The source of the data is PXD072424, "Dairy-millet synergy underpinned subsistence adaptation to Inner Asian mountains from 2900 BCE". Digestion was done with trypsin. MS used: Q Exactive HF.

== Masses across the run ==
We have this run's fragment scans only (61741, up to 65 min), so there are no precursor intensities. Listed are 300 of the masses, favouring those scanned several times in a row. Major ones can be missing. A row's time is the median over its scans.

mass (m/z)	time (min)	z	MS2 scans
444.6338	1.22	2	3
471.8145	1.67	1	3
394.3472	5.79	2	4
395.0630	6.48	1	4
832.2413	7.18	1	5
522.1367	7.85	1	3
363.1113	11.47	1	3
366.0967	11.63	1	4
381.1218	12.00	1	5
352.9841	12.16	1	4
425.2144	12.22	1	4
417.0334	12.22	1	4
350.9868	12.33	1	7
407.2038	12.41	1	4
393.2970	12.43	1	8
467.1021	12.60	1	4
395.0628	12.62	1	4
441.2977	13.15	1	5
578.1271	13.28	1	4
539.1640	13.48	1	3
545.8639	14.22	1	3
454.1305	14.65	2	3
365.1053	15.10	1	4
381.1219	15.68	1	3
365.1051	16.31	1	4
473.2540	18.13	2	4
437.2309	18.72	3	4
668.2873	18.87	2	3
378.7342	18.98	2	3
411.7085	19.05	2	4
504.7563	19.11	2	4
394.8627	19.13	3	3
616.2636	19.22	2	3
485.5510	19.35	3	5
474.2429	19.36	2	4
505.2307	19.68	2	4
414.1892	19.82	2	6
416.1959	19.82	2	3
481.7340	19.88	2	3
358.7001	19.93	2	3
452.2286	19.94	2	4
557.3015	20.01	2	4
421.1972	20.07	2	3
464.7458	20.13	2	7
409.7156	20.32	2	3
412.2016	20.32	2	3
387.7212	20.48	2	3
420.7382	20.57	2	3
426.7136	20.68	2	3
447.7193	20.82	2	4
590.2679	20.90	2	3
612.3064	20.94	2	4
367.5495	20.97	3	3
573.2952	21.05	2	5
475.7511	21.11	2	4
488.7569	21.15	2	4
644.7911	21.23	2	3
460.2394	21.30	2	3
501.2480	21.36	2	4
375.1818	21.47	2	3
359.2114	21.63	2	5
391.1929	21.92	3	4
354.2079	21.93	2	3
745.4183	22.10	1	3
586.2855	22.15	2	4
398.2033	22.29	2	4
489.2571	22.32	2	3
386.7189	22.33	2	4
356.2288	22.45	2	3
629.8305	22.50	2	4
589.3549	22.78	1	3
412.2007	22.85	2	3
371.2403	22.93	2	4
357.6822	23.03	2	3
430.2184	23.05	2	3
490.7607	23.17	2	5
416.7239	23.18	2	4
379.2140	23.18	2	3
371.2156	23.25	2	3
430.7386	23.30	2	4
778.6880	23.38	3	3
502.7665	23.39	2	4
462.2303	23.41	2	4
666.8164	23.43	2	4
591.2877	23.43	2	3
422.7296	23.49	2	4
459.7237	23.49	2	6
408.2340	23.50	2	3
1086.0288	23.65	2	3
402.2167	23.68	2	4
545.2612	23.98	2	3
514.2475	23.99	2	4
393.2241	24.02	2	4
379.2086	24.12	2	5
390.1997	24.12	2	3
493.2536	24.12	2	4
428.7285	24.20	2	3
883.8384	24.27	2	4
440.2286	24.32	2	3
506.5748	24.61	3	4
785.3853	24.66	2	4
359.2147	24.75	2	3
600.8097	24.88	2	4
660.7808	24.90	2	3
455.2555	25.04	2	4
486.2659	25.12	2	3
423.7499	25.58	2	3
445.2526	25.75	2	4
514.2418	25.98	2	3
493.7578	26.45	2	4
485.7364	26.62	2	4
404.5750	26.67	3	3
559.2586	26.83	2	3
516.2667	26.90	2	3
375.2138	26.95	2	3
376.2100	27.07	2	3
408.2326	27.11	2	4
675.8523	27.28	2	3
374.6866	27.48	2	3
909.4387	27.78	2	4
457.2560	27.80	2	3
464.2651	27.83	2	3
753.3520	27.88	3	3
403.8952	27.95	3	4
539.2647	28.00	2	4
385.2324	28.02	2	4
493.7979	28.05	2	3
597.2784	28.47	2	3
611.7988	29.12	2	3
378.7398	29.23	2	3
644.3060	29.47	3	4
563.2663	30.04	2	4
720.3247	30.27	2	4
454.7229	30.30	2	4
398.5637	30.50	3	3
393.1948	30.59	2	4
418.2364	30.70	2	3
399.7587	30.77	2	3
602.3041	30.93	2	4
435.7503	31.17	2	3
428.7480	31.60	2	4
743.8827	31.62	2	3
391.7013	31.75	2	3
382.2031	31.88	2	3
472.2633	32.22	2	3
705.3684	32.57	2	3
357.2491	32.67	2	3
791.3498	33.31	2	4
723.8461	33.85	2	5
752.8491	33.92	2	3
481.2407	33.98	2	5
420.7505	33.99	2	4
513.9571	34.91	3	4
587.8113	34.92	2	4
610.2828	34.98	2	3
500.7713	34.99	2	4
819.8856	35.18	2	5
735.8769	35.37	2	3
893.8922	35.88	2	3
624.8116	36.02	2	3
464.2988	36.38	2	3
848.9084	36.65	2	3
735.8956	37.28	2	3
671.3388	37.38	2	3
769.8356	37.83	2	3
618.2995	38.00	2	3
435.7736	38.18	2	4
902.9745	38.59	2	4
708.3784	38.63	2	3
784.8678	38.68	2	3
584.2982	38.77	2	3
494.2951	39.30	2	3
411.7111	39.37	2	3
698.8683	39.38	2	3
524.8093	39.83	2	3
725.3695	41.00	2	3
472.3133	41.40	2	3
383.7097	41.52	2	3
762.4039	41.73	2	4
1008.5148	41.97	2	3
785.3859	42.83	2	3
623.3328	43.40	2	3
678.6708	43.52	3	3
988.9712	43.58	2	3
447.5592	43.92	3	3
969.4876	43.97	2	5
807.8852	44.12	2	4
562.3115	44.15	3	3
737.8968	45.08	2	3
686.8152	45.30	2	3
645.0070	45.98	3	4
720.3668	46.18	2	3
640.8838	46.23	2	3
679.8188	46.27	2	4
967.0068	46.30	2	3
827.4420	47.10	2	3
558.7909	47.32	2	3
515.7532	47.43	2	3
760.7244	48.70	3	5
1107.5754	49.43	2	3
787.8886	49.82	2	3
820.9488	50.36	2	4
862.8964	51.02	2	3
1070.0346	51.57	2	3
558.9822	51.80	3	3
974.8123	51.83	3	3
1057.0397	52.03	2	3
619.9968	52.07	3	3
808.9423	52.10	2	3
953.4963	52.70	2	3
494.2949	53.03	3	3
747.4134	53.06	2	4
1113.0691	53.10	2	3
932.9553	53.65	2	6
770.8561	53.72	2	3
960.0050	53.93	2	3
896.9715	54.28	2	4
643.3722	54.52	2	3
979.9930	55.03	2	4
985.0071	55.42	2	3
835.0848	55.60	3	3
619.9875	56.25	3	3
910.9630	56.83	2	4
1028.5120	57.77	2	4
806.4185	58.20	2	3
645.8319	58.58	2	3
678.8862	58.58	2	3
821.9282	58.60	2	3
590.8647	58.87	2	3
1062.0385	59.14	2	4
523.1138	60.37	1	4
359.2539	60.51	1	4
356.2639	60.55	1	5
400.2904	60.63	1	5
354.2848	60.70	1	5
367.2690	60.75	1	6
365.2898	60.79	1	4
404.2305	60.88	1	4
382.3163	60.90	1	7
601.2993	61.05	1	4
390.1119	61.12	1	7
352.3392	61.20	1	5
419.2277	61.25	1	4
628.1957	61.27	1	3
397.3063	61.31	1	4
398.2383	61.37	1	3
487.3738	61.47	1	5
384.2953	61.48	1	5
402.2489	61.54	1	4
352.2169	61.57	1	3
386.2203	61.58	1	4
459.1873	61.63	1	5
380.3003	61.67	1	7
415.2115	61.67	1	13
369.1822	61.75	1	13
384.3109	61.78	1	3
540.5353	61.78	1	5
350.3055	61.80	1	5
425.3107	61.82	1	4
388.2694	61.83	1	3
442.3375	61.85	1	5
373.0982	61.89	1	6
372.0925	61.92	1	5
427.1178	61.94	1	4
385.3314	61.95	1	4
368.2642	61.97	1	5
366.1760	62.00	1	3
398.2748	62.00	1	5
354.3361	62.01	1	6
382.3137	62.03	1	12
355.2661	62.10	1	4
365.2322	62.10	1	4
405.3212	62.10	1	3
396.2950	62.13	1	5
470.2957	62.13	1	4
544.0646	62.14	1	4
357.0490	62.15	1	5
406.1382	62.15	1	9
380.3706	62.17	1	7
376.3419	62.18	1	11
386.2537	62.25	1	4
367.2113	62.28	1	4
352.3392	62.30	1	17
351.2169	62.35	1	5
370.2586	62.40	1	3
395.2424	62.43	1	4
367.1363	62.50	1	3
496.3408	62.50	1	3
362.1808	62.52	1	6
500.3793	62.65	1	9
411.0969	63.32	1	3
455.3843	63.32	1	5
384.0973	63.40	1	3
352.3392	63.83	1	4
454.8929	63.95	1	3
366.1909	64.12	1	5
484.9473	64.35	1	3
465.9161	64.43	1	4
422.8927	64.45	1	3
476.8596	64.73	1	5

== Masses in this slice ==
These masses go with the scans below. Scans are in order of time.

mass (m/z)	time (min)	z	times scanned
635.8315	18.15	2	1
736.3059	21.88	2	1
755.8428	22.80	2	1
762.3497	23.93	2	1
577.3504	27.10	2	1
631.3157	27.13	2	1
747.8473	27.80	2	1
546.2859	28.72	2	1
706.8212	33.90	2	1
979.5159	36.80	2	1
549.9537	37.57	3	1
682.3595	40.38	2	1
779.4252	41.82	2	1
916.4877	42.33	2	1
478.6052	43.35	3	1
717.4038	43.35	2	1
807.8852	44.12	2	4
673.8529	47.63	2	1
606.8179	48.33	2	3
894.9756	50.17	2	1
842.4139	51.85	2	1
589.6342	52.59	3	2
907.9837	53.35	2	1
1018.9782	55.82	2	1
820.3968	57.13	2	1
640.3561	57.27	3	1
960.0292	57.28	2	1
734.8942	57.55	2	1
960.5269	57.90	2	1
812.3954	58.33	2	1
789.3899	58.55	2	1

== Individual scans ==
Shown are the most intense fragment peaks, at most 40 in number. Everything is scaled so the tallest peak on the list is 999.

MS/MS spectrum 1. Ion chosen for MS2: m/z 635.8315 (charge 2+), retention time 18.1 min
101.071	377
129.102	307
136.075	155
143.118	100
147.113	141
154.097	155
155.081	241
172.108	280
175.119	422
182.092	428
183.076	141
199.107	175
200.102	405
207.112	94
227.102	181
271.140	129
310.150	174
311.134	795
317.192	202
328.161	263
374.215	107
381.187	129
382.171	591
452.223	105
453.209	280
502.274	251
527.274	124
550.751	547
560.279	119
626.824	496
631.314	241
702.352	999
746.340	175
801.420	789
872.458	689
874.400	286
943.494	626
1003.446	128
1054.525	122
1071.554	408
Matches:
#1 QAQAAVAEQAQR	confident, 99%
Marked peaks: 175.12 y1+, 374.22 y3+, 502.27 y4+, 631.31 y5+, 702.35 y6+, 801.42 y7+, 872.46 y8+, 943.49 y9+, 1071.55 y10+, 200.10 b2+, 328.16 b3+, 1054.53 y10-NH3+, 527.27 y10-H2O++, 182.09 b2-H2O+, 183.08 b2-NH3+, 310.15 b3-H2O+, 311.13 b3-NH3+, 381.19 b4-H2O+, 382.17 b4-NH3+, 452.22 b5-H2O+, 453.21 b5-NH3+, 101.07 a1+, 172.11 a2+, 626.82 precursor-H2O++, 271.14 AQA internal

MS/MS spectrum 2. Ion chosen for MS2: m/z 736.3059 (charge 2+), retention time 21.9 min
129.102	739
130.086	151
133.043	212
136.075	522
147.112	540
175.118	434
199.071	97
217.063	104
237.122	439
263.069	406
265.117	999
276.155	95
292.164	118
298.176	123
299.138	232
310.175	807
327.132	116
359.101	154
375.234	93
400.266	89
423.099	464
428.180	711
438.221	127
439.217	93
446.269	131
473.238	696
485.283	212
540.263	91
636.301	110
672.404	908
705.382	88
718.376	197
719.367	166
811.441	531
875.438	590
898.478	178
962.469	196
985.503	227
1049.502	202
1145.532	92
Matches:
#1 M(+15.99)DC(+57.02)SSPNAM(+15.99)ASLR	confident, 99%
Marked peaks: 175.12 y1+, 375.23 y3+, 446.27 y4+, 875.44 y8+, 438.22 y8++, 962.47 y9+, 1049.50 y10+, 263.07 b2+, 423.10 b3+, 811.44 y8-CH4SO+, 985.50 y10-CH4SO+, 1145.53 y11-CH4SO+, 199.07 b2-CH4SO+, 359.10 b3-CH4SO+, 133.04 immonium C(cam)

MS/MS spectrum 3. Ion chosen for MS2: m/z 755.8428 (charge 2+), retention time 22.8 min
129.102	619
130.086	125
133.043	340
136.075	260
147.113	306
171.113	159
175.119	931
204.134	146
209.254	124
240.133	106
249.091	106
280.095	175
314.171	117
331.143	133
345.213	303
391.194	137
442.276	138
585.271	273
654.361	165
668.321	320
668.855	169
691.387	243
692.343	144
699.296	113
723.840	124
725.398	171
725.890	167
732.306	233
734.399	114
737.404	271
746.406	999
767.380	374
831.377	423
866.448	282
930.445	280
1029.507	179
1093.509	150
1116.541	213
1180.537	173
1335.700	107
Matches:
#1 LGC(+57.02)SYVVM(+15.99)GHSER	confident, 99%
Marked peaks: 175.12 y1+, 391.19 y3+, 585.27 y5+, 732.31 y6+, 831.38 y7+, 930.45 y8+, 1093.51 y9+, 1180.54 y10+, 699.30 y12++, 171.11 b2+, 331.14 b3+, 767.38 y7-CH4SO+, 866.45 y8-CH4SO+, 1029.51 y9-CH4SO+, 1116.54 y10-CH4SO+, 723.84 precursor-CH4SO++, 133.04 immonium C(cam), 136.08 immonium Y

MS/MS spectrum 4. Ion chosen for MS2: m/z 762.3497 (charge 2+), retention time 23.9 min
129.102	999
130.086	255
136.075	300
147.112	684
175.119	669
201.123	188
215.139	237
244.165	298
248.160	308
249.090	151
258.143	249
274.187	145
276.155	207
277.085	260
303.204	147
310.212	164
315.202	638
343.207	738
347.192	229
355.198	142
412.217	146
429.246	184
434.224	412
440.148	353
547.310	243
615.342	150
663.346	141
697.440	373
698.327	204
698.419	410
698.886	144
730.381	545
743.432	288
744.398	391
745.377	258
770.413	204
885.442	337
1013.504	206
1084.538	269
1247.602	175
Matches:
#1 M(+15.99)EYAQN(+0.98)EQAVPAR	probable, 95%
Marked peaks: 175.12 y1+, 343.21 y3+, 770.41 y7+, 885.44 y8+, 1013.50 y9+, 1084.54 y10+, 1247.60 y11+, 277.09 b2+, 440.15 b3+, 434.22 y8-H2O++, 249.09 a2+, 136.08 immonium Y

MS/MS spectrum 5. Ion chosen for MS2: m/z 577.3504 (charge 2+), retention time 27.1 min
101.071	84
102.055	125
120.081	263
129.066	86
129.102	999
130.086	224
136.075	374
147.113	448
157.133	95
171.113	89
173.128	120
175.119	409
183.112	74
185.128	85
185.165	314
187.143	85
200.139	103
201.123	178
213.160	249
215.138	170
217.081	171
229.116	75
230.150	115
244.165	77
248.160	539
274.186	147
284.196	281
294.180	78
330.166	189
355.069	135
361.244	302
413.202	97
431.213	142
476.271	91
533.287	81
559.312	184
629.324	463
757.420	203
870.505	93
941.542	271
Matches:
#1 VIAIKPEEVR	confident, 99%
Marked peaks: 175.12 y1+, 274.19 y2+, 629.32 y5+, 757.42 y6+, 870.51 y7+, 941.54 y8+, 213.16 b2+, 284.20 b3+, 185.17 a2+, 102.06 immonium E

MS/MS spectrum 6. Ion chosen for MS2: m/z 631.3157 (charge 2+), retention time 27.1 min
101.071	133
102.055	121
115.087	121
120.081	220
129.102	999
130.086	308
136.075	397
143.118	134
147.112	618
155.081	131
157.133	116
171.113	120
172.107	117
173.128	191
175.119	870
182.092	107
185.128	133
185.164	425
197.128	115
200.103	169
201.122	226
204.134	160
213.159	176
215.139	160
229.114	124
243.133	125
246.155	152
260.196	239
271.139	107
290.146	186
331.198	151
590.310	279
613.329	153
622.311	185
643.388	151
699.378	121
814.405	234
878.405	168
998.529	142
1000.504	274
Matches:
#1 QAALDEM(+15.99)VAAAR	probable, 90%
Marked peaks: 175.12 y1+, 246.16 y2+, 878.41 y8+, 200.10 b2+, 271.14 b3+, 699.38 y7-CH4SO+, 814.41 y8-CH4SO+, 998.53 y10-CH4SO+, 182.09 b2-H2O+, 101.07 a1+, 172.11 a2+, 622.31 precursor-H2O++, 102.06 immonium E

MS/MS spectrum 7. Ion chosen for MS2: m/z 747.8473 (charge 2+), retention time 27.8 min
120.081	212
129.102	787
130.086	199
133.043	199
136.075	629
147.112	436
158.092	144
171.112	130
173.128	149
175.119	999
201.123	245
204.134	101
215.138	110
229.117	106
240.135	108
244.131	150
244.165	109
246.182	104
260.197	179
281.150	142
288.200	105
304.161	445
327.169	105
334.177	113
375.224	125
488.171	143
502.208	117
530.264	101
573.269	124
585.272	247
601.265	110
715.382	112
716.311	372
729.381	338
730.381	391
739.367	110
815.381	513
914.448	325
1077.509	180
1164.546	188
Against scan 3, the neutral mass is about 15.99 Da lighter. Recurring here: scan 3's b2+, y1+ and y5+. Shifted by that mass: that scan's y6+ to 716.31, y7+ to 815.38, y8+ to 914.45, y9+ to 1077.51, y10+ to 1164.55.
Matches:
#1 LGC(+57.02)SYVVMGHSER	confident, 99%
Marked peaks: 175.12 y1+, 304.16 y2+, 585.27 y5+, 716.31 y6+, 815.38 y7+, 914.45 y8+, 1077.51 y9+, 1164.55 y10+, 171.11 b2+, 158.09 y1-NH3+, 133.04 immonium C(cam), 136.08 immonium Y

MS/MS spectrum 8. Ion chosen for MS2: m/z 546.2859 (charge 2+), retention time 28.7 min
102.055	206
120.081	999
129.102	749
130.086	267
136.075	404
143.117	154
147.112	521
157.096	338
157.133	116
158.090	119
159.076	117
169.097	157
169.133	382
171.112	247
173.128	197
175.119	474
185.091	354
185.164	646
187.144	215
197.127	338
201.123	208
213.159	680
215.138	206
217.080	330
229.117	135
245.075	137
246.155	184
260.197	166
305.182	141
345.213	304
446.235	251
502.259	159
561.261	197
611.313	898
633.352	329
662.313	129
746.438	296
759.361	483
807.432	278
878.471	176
Matches:
#1 TN(+0.98)ELGASIGTK	probable, 85%
Marked peaks: 147.11 y1+, 305.18 y3+, 633.35 y7+, 746.44 y8+, 217.08 b2+, 129.10 y1-H2O+, 130.09 y1-NH3+, 102.06 immonium E

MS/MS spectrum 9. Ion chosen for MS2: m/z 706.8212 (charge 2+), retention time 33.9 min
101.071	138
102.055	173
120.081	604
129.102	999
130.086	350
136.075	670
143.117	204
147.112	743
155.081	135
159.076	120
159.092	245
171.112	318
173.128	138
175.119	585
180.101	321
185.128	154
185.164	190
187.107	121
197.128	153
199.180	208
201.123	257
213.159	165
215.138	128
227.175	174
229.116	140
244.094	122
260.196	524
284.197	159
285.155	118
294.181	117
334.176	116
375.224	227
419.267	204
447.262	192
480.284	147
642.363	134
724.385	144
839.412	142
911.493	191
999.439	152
Matches:
#1 LGNEC(+57.02)DSYVDLK	confident, 99%
Marked peaks: 147.11 y1+, 260.20 y2+, 375.22 y3+, 724.39 y6+, 839.41 y7+, 999.44 y8+, 171.11 b2+, 285.16 b3+, 129.10 y1-H2O+, 130.09 y1-NH3+, 143.12 a2+, 102.06 immonium E, 136.08 immonium Y

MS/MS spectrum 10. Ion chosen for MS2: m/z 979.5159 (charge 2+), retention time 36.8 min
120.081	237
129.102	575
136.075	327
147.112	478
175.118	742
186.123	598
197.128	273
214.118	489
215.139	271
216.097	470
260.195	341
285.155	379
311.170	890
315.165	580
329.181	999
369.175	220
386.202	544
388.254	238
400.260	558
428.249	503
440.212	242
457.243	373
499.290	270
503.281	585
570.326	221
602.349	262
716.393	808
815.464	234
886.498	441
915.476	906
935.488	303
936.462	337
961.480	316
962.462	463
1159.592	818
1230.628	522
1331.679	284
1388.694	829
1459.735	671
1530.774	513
Matches:
#1 LDAKAAEAAAPAVAAFM(+15.99)APR	possible, 60%
#2 SQVLVEEARAKAEEWGR	unlikely, 15%
Another sequence also explains some of the peaks.
Marked peaks (first sequence): 175.12 y1+, 1388.69 y14+, 1459.74 y15+, 1530.77 y16+, 428.25 b4+, 499.29 b5+, 570.33 b6+, 214.12 AAA internal, 311.17 AAAP internal, 315.17 DAK internal, 386.20 DAKA internal, 120.08 immonium F

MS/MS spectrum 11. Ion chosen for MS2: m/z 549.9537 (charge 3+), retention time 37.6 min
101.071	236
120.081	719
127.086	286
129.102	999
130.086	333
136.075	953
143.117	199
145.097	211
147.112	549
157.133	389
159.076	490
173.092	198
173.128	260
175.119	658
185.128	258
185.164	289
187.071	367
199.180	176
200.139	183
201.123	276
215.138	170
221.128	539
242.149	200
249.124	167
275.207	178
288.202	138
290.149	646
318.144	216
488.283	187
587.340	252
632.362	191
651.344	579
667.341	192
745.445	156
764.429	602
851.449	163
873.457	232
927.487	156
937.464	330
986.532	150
Matches:
#1 QIAVNAGYEGGVVVDR with an M+1 precursor	possible, 40%
#2 QIAVN(+0.98)AGYEGGVVVDR	unlikely, 10%
The 1 Da shift has two readings: isotope or deamidation.
Marked peaks (first sequence): 175.12 y1+, 290.15 y2+, 488.28 y4+, 587.34 y5+, 242.15 b2+, 101.07 a1+, 136.08 immonium Y

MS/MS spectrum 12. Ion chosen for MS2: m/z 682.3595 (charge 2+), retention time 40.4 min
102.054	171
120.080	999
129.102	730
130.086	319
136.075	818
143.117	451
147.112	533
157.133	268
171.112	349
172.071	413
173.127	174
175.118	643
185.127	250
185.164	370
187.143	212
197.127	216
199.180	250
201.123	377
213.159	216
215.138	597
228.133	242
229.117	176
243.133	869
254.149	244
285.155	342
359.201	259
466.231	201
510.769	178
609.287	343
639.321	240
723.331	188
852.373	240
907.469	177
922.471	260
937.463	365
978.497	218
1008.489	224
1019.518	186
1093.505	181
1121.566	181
Matches:
#1 GLVGAIEAADAM(+15.99)TK with an M+1 precursor	likely, 80%
Marked peaks: 147.11 y1+, 466.23 y4+, 723.33 y7+, 852.37 y8+, 1093.51 y11+, 171.11 b2+, 129.10 y1-H2O+, 130.09 y1-NH3+, 143.12 a2+, 102.05 immonium E

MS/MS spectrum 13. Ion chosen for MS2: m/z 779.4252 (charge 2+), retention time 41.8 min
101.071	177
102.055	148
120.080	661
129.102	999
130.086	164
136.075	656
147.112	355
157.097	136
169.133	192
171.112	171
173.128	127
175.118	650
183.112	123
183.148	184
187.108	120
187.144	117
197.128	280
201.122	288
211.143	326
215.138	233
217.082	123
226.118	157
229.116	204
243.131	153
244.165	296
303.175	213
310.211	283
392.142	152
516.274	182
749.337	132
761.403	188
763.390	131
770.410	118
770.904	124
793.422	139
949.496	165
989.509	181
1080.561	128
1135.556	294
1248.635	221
Matches:
#1 LPVLGESVTEGTISR	probable, 85%
Marked peaks: 175.12 y1+, 763.39 y7+, 949.50 y9+, 1135.56 y11+, 1248.64 y12+, 211.14 b2+, 310.21 b3+, 516.27 y5-NH3+, 183.15 a2+, 770.90 precursor-NH3++, 102.06 immonium E

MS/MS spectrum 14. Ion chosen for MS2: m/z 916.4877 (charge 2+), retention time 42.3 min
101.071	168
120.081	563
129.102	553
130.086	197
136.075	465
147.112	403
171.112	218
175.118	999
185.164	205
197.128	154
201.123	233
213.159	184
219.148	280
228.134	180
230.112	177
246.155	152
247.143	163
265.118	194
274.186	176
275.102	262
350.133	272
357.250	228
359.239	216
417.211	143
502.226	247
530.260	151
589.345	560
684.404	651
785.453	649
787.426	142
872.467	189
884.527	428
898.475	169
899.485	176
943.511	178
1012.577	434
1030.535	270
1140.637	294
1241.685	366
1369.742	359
Matches:
#1 EYGLGATQQVTPEVLAR	confident, 99%
Marked peaks: 175.12 y1+, 246.16 y2+, 359.24 y3+, 684.40 y6+, 785.45 y7+, 884.53 y8+, 1012.58 y9+, 1140.64 y10+, 1241.69 y11+, 1369.74 y13+, 350.13 b3+, 275.10 b2-H2O+, 502.23 b5-H2O+, 265.12 a2+, 171.11 GL internal, 185.16 VL-CO internal, 201.12 VT internal, 213.16 VL internal, 228.13 QV internal, 230.11 TQ internal, 101.07 immonium Q, 136.08 immonium Y

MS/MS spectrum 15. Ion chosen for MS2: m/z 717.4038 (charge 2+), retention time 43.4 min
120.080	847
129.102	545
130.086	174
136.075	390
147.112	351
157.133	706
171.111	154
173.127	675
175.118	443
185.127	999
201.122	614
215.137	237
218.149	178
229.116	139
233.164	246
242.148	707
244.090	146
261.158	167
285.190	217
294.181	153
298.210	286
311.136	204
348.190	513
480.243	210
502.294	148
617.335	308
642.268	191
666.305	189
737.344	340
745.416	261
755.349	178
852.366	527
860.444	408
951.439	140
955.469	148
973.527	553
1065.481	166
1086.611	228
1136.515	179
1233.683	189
Matches:
#1 TVLESAKMLLSNK	confident, 99%
Marked peaks: 147.11 y1+, 261.16 y2+, 348.19 y3+, 1233.68 y11+, 617.34 y11++, 201.12 b2+, 860.44 b8+, 973.53 b9+, 1086.61 b10+, 129.10 y1-H2O+, 130.09 y1-NH3+, 173.13 a2+

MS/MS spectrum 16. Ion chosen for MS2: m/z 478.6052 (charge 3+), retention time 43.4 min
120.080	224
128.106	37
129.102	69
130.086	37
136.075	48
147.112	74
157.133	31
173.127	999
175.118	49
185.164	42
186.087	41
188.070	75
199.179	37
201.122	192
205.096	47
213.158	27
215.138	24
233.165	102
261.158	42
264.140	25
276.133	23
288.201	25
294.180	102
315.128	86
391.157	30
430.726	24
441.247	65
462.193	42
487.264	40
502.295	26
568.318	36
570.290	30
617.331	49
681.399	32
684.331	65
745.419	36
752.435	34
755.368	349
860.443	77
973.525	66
The same neutral mass as scan 15, at another charge and at about the same time. Recurring here: that scan's b2+, b8+, b9+, y1+, y2+ and y11++.
Matches:
#1 TVLESAKMLLSNK	likely, 65%
Marked peaks: 147.11 y1+, 261.16 y2+, 617.33 y11++, 201.12 b2+, 860.44 b8+, 430.73 b8++, 973.53 b9+, 487.26 b9++, 129.10 y1-H2O+, 130.09 y1-NH3+, 173.13 a2+, 185.16 VL-CO internal, 213.16 VL internal

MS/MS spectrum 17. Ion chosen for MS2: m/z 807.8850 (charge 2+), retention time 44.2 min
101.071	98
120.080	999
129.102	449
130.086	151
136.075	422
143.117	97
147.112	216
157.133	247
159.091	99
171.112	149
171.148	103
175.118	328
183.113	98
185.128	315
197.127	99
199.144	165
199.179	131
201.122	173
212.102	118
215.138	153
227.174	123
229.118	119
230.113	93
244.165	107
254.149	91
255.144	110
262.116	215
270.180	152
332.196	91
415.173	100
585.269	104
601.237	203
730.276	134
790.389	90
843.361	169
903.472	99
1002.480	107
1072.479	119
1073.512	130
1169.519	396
Matches:
#1 LAFNPTQLEGQ(+0.98)C(+57.02)HV	confident, 98%
Marked peaks: 255.14 y2+, 415.17 y3+, 601.24 y5+, 730.28 y6+, 843.36 y7+, 1072.48 y9+, 1169.52 y10+, 585.27 y10++, 185.13 b2+, 332.20 b3+, 157.13 a2+, 212.10 NP internal, 230.11 TQ internal, 262.12 FN internal, 101.07 immonium Q, 120.08 immonium F

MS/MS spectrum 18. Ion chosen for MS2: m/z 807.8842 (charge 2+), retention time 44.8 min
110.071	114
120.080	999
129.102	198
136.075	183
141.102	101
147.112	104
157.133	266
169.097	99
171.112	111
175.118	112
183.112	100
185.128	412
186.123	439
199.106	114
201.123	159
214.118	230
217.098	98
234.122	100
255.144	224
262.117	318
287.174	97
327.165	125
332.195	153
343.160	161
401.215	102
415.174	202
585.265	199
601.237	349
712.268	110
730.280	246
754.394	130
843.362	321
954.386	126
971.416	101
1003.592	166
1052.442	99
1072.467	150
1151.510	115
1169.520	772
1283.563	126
The same precursor as scan 17. Recurring here: scan 17's y2+, y3+, y5+, y6+, y7+, y9+, y10+ and y10++.
Matches:
#1 LAFNPTQLEGQ(+0.98)C(+57.02)HV	confident, 98%
Marked peaks: 255.14 y2+, 415.17 y3+, 601.24 y5+, 730.28 y6+, 843.36 y7+, 971.42 y8+, 1072.47 y9+, 1169.52 y10+, 585.27 y10++, 1283.56 y11+, 185.13 b2+, 332.20 b3+, 712.27 y6-H2O+, 954.39 y8-NH3+, 1151.51 y10-H2O+, 157.13 a2+, 171.11 PT-CO internal, 199.11 PT internal, 234.12 FN-CO internal, 262.12 FN internal, 327.17 PTQ internal, 110.07 immonium H, 120.08 immonium F

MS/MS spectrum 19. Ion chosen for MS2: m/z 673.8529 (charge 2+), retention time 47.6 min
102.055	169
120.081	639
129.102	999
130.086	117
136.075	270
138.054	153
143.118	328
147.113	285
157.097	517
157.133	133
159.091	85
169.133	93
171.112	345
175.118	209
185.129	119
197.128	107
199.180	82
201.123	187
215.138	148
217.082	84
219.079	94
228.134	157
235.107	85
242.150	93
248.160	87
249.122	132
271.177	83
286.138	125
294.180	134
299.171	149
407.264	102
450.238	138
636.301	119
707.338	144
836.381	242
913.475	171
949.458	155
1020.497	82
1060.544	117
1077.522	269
Matches:
#1 GLVGAIEAADAMTK	confident, 99%
Marked peaks: 147.11 y1+, 248.16 y2+, 450.24 y4+, 636.30 y6+, 707.34 y7+, 836.38 y8+, 949.46 y9+, 1020.50 y10+, 1077.52 y11+, 171.11 b2+, 129.10 y1-H2O+, 130.09 y1-NH3+, 143.12 a2+, 228.13 VGA internal, 242.15 GAI internal, 102.06 immonium E

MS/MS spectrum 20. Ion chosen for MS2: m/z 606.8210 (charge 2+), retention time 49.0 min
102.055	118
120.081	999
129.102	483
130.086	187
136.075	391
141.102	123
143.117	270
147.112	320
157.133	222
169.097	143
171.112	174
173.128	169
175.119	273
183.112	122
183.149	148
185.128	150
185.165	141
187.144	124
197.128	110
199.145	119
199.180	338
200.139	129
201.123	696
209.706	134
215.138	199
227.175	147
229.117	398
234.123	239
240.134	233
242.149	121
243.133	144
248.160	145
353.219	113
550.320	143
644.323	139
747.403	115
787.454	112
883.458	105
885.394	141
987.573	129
Matches:
#1 NFETVFNTLK	possible, 60%
Marked peaks: 147.11 y1+, 129.10 y1-H2O+, 130.09 y1-NH3+, 234.12 a2+, 102.06 immonium E, 120.08 immonium F

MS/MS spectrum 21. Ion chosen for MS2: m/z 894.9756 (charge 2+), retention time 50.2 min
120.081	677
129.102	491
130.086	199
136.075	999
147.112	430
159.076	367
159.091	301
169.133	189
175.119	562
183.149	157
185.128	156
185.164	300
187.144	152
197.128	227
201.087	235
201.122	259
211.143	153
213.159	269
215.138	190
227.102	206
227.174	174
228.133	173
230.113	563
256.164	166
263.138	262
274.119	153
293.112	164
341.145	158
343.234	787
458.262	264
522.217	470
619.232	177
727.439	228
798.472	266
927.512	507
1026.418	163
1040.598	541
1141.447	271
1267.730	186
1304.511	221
Matches:
#1 TGAYENLIEAGVIDPVK	confident, 99%
Marked peaks: 147.11 y1+, 343.23 y3+, 458.26 y4+, 727.44 y7+, 798.47 y8+, 927.51 y9+, 1040.60 y10+, 1267.73 y12+, 159.08 b2+, 230.11 b3+, 522.22 b5+, 129.10 y1-H2O+, 130.09 y1-NH3+, 619.23 b6-NH3+, 169.13 PV-CO internal, 185.16 VI-CO internal, 197.13 PV internal, 201.09 EA internal, 213.16 VI internal, 227.17 LI internal, 228.13 NL internal, 293.11 YE internal, 136.08 immonium Y

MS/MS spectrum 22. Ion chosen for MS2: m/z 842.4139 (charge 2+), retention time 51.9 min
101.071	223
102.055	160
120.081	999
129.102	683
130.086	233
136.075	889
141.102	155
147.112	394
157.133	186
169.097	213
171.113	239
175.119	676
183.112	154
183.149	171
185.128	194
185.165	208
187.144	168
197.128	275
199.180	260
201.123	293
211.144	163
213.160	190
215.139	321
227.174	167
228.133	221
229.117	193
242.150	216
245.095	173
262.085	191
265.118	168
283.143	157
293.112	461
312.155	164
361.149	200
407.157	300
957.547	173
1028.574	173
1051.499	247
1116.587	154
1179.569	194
Matches:
#1 YEIVQGLEIDDFSR	likely, 70%
Marked peaks: 175.12 y1+, 1051.50 y9+, 1179.57 y10+, 293.11 b2+, 265.12 a2+, 101.07 immonium Q, 102.06 immonium E, 120.08 immonium F, 136.08 immonium Y

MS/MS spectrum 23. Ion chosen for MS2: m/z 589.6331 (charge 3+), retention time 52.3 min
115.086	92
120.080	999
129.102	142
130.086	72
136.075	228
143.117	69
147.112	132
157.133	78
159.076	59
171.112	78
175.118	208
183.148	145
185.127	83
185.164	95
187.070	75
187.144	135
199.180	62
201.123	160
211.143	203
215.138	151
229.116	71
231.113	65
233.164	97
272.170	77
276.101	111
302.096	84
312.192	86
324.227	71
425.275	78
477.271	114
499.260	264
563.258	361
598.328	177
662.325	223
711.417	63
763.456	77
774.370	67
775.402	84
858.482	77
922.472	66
Matches:
#1 AAFEGANIAFLVGSM(+15.99)PR	probable, 90%
Marked peaks: 175.12 y1+, 272.17 y2+, 563.26 y5+, 662.33 y6+, 775.40 y7+, 922.47 y8+, 774.37 b8+, 499.26 y5-CH4SO+, 598.33 y6-CH4SO+, 858.48 y8-CH4SO+, 115.09 a2+, 120.08 immonium F

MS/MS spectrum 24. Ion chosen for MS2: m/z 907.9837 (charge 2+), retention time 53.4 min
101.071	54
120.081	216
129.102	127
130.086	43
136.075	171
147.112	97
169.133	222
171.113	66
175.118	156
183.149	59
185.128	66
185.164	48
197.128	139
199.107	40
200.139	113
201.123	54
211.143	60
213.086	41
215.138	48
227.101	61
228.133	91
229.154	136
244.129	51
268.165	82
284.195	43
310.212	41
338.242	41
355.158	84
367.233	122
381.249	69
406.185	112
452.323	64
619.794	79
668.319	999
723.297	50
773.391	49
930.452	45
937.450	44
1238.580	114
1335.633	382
Matches:
#1 LGLPVPPGFTITTDAC(+57.02)R	confident, 99%
Marked peaks: 175.12 y1+, 406.19 y3+, 1238.58 y11+, 619.79 y11++, 1335.63 y12+, 668.32 y12++, 171.11 b2+, 284.20 b3+, 381.25 b4+, 169.13 PV-CO internal, 183.15 LP-CO internal, 197.13 PV internal, 211.14 LP internal, 215.14 TI internal, 268.17 GLP internal, 310.21 LPV internal, 367.23 GLPV internal, 120.08 immonium F

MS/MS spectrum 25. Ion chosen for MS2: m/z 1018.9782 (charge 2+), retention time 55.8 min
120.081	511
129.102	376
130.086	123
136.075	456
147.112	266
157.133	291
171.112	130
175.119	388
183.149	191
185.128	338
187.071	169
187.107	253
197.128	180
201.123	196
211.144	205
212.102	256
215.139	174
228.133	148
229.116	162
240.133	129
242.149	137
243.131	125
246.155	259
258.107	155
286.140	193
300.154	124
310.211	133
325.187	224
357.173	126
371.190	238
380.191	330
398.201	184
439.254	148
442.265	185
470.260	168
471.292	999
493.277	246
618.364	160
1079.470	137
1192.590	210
Matches:
#1 ALEGVVM(+15.99)ELDDC(+57.02)AFPNLK	probable, 90%
Marked peaks: 147.11 y1+, 471.29 y4+, 618.36 y5+, 1079.47 y9+, 1192.59 y10+, 185.13 b2+, 371.19 b4+, 470.26 b5+, 129.10 y1-H2O+, 130.09 y1-NH3+, 157.13 a2+, 442.27 a5+, 286.14 EGV internal, 300.15 LEG internal, 325.19 PNL internal, 120.08 immonium F

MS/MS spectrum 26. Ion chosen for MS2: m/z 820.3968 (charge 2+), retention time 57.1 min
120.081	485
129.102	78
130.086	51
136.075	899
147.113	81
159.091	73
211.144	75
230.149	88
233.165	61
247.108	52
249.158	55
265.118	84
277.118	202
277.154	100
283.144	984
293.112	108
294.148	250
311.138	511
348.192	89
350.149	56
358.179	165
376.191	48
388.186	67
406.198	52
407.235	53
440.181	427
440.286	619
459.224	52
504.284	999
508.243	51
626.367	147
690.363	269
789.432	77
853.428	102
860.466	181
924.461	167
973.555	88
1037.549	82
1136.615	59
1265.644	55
Matches:
#1 YFEYLAYWPLM(+15.99)K	confident, 99%
Marked peaks: 147.11 y1+, 294.15 y2+, 407.24 y3+, 504.28 y4+, 690.36 y5+, 853.43 y6+, 924.46 y7+, 1037.55 y8+, 311.14 b2+, 440.18 b3+, 129.10 y1-H2O+, 130.09 y1-NH3+, 230.15 y2-CH4SO+, 277.12 y2-NH3+, 440.29 y4-CH4SO+, 626.37 y5-CH4SO+, 789.43 y6-CH4SO+, 860.47 y7-CH4SO+, 973.56 y8-CH4SO+, 1136.62 y9-CH4SO+, 283.14 a2+, 211.14 PL internal, 249.16 YL-CO internal, 265.12 EY-CO internal, 277.15 YL internal, 293.11 EY internal, 348.19 YLA internal, 350.15 YW internal, 358.18 PLM(+15.99) internal, 388.19 EYL-H2O internal, 406.20 EYL internal, 120.08 immonium F, 136.08 immonium Y, 159.09 immonium W

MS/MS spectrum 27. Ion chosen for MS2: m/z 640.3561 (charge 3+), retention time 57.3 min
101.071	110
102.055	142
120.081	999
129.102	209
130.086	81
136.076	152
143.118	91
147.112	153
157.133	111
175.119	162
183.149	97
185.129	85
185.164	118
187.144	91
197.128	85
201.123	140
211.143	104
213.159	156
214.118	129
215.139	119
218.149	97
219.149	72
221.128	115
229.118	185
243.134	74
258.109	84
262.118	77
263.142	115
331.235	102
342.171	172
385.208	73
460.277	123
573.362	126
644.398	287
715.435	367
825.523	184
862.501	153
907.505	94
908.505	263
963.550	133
Matches:
#1 VNQIGTLTETFAAIELAK	confident, 99%
Marked peaks: 147.11 y1+, 218.15 y2+, 331.24 y3+, 460.28 y4+, 573.36 y5+, 644.40 y6+, 715.44 y7+, 862.50 y8+, 963.55 y9+, 214.12 b2+, 129.10 y1-H2O+, 130.09 y1-NH3+, 201.12 y2-NH3+, 157.13 AI-CO internal, 185.13 AI internal, 187.14 TL-CO internal, 197.13 TL-H2O internal, 215.14 TL internal, 243.13 IE internal, 385.21 AAIE internal, 101.07 immonium Q, 102.06 immonium E, 120.08 immonium F

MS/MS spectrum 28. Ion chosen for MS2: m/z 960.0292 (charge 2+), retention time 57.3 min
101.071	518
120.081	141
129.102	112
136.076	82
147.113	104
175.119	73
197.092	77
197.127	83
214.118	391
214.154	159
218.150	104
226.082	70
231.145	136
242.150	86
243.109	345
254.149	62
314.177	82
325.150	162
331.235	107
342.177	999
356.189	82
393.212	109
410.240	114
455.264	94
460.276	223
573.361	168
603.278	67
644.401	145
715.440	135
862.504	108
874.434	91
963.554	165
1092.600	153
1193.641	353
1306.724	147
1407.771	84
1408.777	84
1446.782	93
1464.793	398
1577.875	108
Same neutral mass as scan 27, in a different charge state and at about the same time. The peaks in common include scan 27's y2+, y3+, y4+, y5+, y6+, y7+, y8+ and y9+.
Matches:
#1 VNQIGTLTETFAAIELAK	confident, 99%
Marked peaks: 147.11 y1+, 218.15 y2+, 331.24 y3+, 460.28 y4+, 573.36 y5+, 644.40 y6+, 715.44 y7+, 862.50 y8+, 963.55 y9+, 1092.60 y10+, 1193.64 y11+, 1306.72 y12+, 1407.77 y13+, 1464.79 y14+, 1577.88 y15+, 214.12 b2+, 342.18 b3+, 455.26 b4+, 129.10 y1-H2O+, 1446.78 y14-H2O+, 197.09 b2-NH3+, 325.15 b3-NH3+, 214.15 QI-CO internal, 242.15 QI internal, 243.11 NQ internal, 101.07 immonium Q, 120.08 immonium F, 1408.78 y13+ isotope

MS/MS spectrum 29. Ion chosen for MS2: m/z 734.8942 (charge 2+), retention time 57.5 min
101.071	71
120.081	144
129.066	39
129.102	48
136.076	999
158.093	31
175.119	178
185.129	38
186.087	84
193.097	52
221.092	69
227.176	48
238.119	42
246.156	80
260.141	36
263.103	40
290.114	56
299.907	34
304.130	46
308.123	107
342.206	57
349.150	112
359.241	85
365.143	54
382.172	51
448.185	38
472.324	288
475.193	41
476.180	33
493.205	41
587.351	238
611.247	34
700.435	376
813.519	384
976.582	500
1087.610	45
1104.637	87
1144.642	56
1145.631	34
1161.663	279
Matches:
#1 SGYGQYLLDLLAR	confident, 99%
Marked peaks: 175.12 y1+, 246.16 y2+, 359.24 y3+, 472.32 y4+, 587.35 y5+, 700.44 y6+, 813.52 y7+, 976.58 y8+, 1104.64 y9+, 1161.66 y10+, 308.12 b3+, 365.14 b4+, 493.21 b5+, 158.09 y1-NH3+, 342.21 y6-NH3++, 1087.61 y9-NH3+, 1144.64 y10-NH3+, 290.11 b3-H2O+, 475.19 b5-H2O+, 476.18 b5-NH3+, 185.13 LA internal, 186.09 GQ internal, 193.10 GY-CO internal, 221.09 GY internal, 227.18 LL internal, 349.15 YGQ internal, 101.07 immonium Q, 136.08 immonium Y

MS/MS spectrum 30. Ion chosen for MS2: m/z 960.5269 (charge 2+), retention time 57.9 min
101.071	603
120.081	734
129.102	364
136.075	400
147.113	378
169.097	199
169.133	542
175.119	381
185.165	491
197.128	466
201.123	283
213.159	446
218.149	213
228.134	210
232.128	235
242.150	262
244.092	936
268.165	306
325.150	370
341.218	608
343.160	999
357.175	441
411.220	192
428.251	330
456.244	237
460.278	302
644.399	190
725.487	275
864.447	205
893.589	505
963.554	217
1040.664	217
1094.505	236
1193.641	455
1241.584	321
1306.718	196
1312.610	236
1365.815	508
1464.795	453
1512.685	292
Compared with scan 27, this peptide measures about 0.99 Da heavier. Shared peaks include that scan's y1+, y2+, y4+, y6+ and y9+.
Matches:
#1 VN(+0.98)QIGTLTETFAAIELAK	probable, 90%
#2 VNQ(+0.98)IGTLTETFAAIELAK	unlikely, 5%
Same sequence; the site is what is uncertain.
Marked peaks (first sequence): 147.11 y1+, 218.15 y2+, 460.28 y4+, 644.40 y6+, 963.55 y9+, 1193.64 y11+, 1306.72 y12+, 1464.80 y14+, 343.16 b3+, 456.24 b4+, 129.10 y1-H2O+, 201.12 y2-NH3+, 325.15 b3-H2O+, 428.25 a4+, 357.18 N(+0.98)QI internal, 101.07 immonium Q, 120.08 immonium F

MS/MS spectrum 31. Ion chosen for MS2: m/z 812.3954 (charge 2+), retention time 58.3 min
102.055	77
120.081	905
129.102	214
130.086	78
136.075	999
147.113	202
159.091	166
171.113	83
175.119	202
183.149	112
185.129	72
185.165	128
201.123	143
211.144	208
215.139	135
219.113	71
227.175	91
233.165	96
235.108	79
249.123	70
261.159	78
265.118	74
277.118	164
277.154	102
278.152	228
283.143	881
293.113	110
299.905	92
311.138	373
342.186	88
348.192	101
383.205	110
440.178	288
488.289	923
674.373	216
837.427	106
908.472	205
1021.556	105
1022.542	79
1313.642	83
Compared with scan 26, the neutral mass is about 16.00 Da lighter. Recurring here: that scan's b2+, b3+ and y1+. Shifted by that mass: scan 26's y2+ to 278.15, y4+ to 488.29, y5+ to 674.37, y6+ to 837.43, y7+ to 908.47.
Matches:
#1 YFEYLAYWPLMK	confident, 99%
Marked peaks: 147.11 y1+, 278.15 y2+, 488.29 y4+, 674.37 y5+, 837.43 y6+, 908.47 y7+, 1021.56 y8+, 1313.64 y10+, 311.14 b2+, 440.18 b3+, 129.10 y1-H2O+, 130.09 y1-NH3+, 283.14 a2+, 183.15 PL-CO internal, 185.13 LA internal, 211.14 PL internal, 235.11 AY internal, 249.12 FE-CO internal, 265.12 EY-CO internal, 277.12 FE internal, 277.15 YL internal, 293.11 EY internal, 342.19 PLM internal, 348.19 YLA internal, 102.06 immonium E, 120.08 immonium F, 136.08 immonium Y, 159.09 immonium W

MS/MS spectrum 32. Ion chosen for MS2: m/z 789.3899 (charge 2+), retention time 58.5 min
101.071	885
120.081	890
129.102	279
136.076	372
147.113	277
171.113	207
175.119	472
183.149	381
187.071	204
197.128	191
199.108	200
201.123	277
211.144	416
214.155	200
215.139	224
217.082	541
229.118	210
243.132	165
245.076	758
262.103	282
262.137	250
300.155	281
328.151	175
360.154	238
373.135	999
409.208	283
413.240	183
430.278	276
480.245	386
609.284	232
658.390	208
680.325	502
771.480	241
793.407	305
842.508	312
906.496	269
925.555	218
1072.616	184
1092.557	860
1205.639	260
Matches:
#1 DEQIGELIAEAFDK	confident, 99%
Marked peaks: 147.11 y1+, 262.14 y2+, 409.21 y3+, 480.25 y4+, 609.28 y5+, 680.33 y6+, 793.41 y7+, 906.50 y8+, 1092.56 y10+, 1205.64 y11+, 245.08 b2+, 373.14 b3+, 129.10 y1-H2O+, 217.08 a2+, 171.11 IG internal, 187.07 GE internal, 215.14 EL-CO internal, 243.13 EL internal, 300.16 IGE internal, 413.24 IGEL internal, 101.07 immonium Q, 120.08 immonium F

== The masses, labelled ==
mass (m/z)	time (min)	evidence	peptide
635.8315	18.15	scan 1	QAQAAVAEQAQR
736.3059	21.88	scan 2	M(+15.99)DC(+57.02)SSPNAM(+15.99)ASLR
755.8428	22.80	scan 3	LGC(+57.02)SYVVM(+15.99)GHSER
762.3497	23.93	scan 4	M(+15.99)EYAQN(+0.98)EQAVPAR
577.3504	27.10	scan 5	VIAIKPEEVR
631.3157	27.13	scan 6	QAALDEM(+15.99)VAAAR
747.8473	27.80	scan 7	LGC(+57.02)SYVVMGHSER
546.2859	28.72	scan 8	TN(+0.98)ELGASIGTK
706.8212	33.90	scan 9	LGNEC(+57.02)DSYVDLK
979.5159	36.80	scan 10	LDAKAAEAAAPAVAAFM(+15.99)APR (uncertain)
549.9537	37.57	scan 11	QIAVNAGYEGGVVVDR with an M+1 precursor (only a guess)
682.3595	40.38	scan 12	GLVGAIEAADAM(+15.99)TK with an M+1 precursor (uncertain)
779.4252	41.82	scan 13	LPVLGESVTEGTISR
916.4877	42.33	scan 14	EYGLGATQQVTPEVLAR
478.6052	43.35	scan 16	TVLESAKMLLSNK (uncertain)
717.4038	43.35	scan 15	TVLESAKMLLSNK
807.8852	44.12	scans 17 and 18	LAFNPTQLEGQ(+0.98)C(+57.02)HV
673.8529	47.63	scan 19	GLVGAIEAADAMTK
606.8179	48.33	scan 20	NFETVFNTLK (uncertain)
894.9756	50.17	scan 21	TGAYENLIEAGVIDPVK
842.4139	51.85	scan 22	YEIVQGLEIDDFSR (uncertain)
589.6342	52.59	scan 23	AAFEGANIAFLVGSM(+15.99)PR
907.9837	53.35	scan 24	LGLPVPPGFTITTDAC(+57.02)R
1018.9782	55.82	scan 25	ALEGVVM(+15.99)ELDDC(+57.02)AFPNLK
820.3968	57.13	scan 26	YFEYLAYWPLM(+15.99)K
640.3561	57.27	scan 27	VNQIGTLTETFAAIELAK
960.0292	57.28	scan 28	VNQIGTLTETFAAIELAK
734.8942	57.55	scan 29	SGYGQYLLDLLAR
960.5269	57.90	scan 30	VN(+0.98)QIGTLTETFAAIELAK (site uncertain)
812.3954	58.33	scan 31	YFEYLAYWPLMK
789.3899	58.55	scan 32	DEQIGELIAEAFDK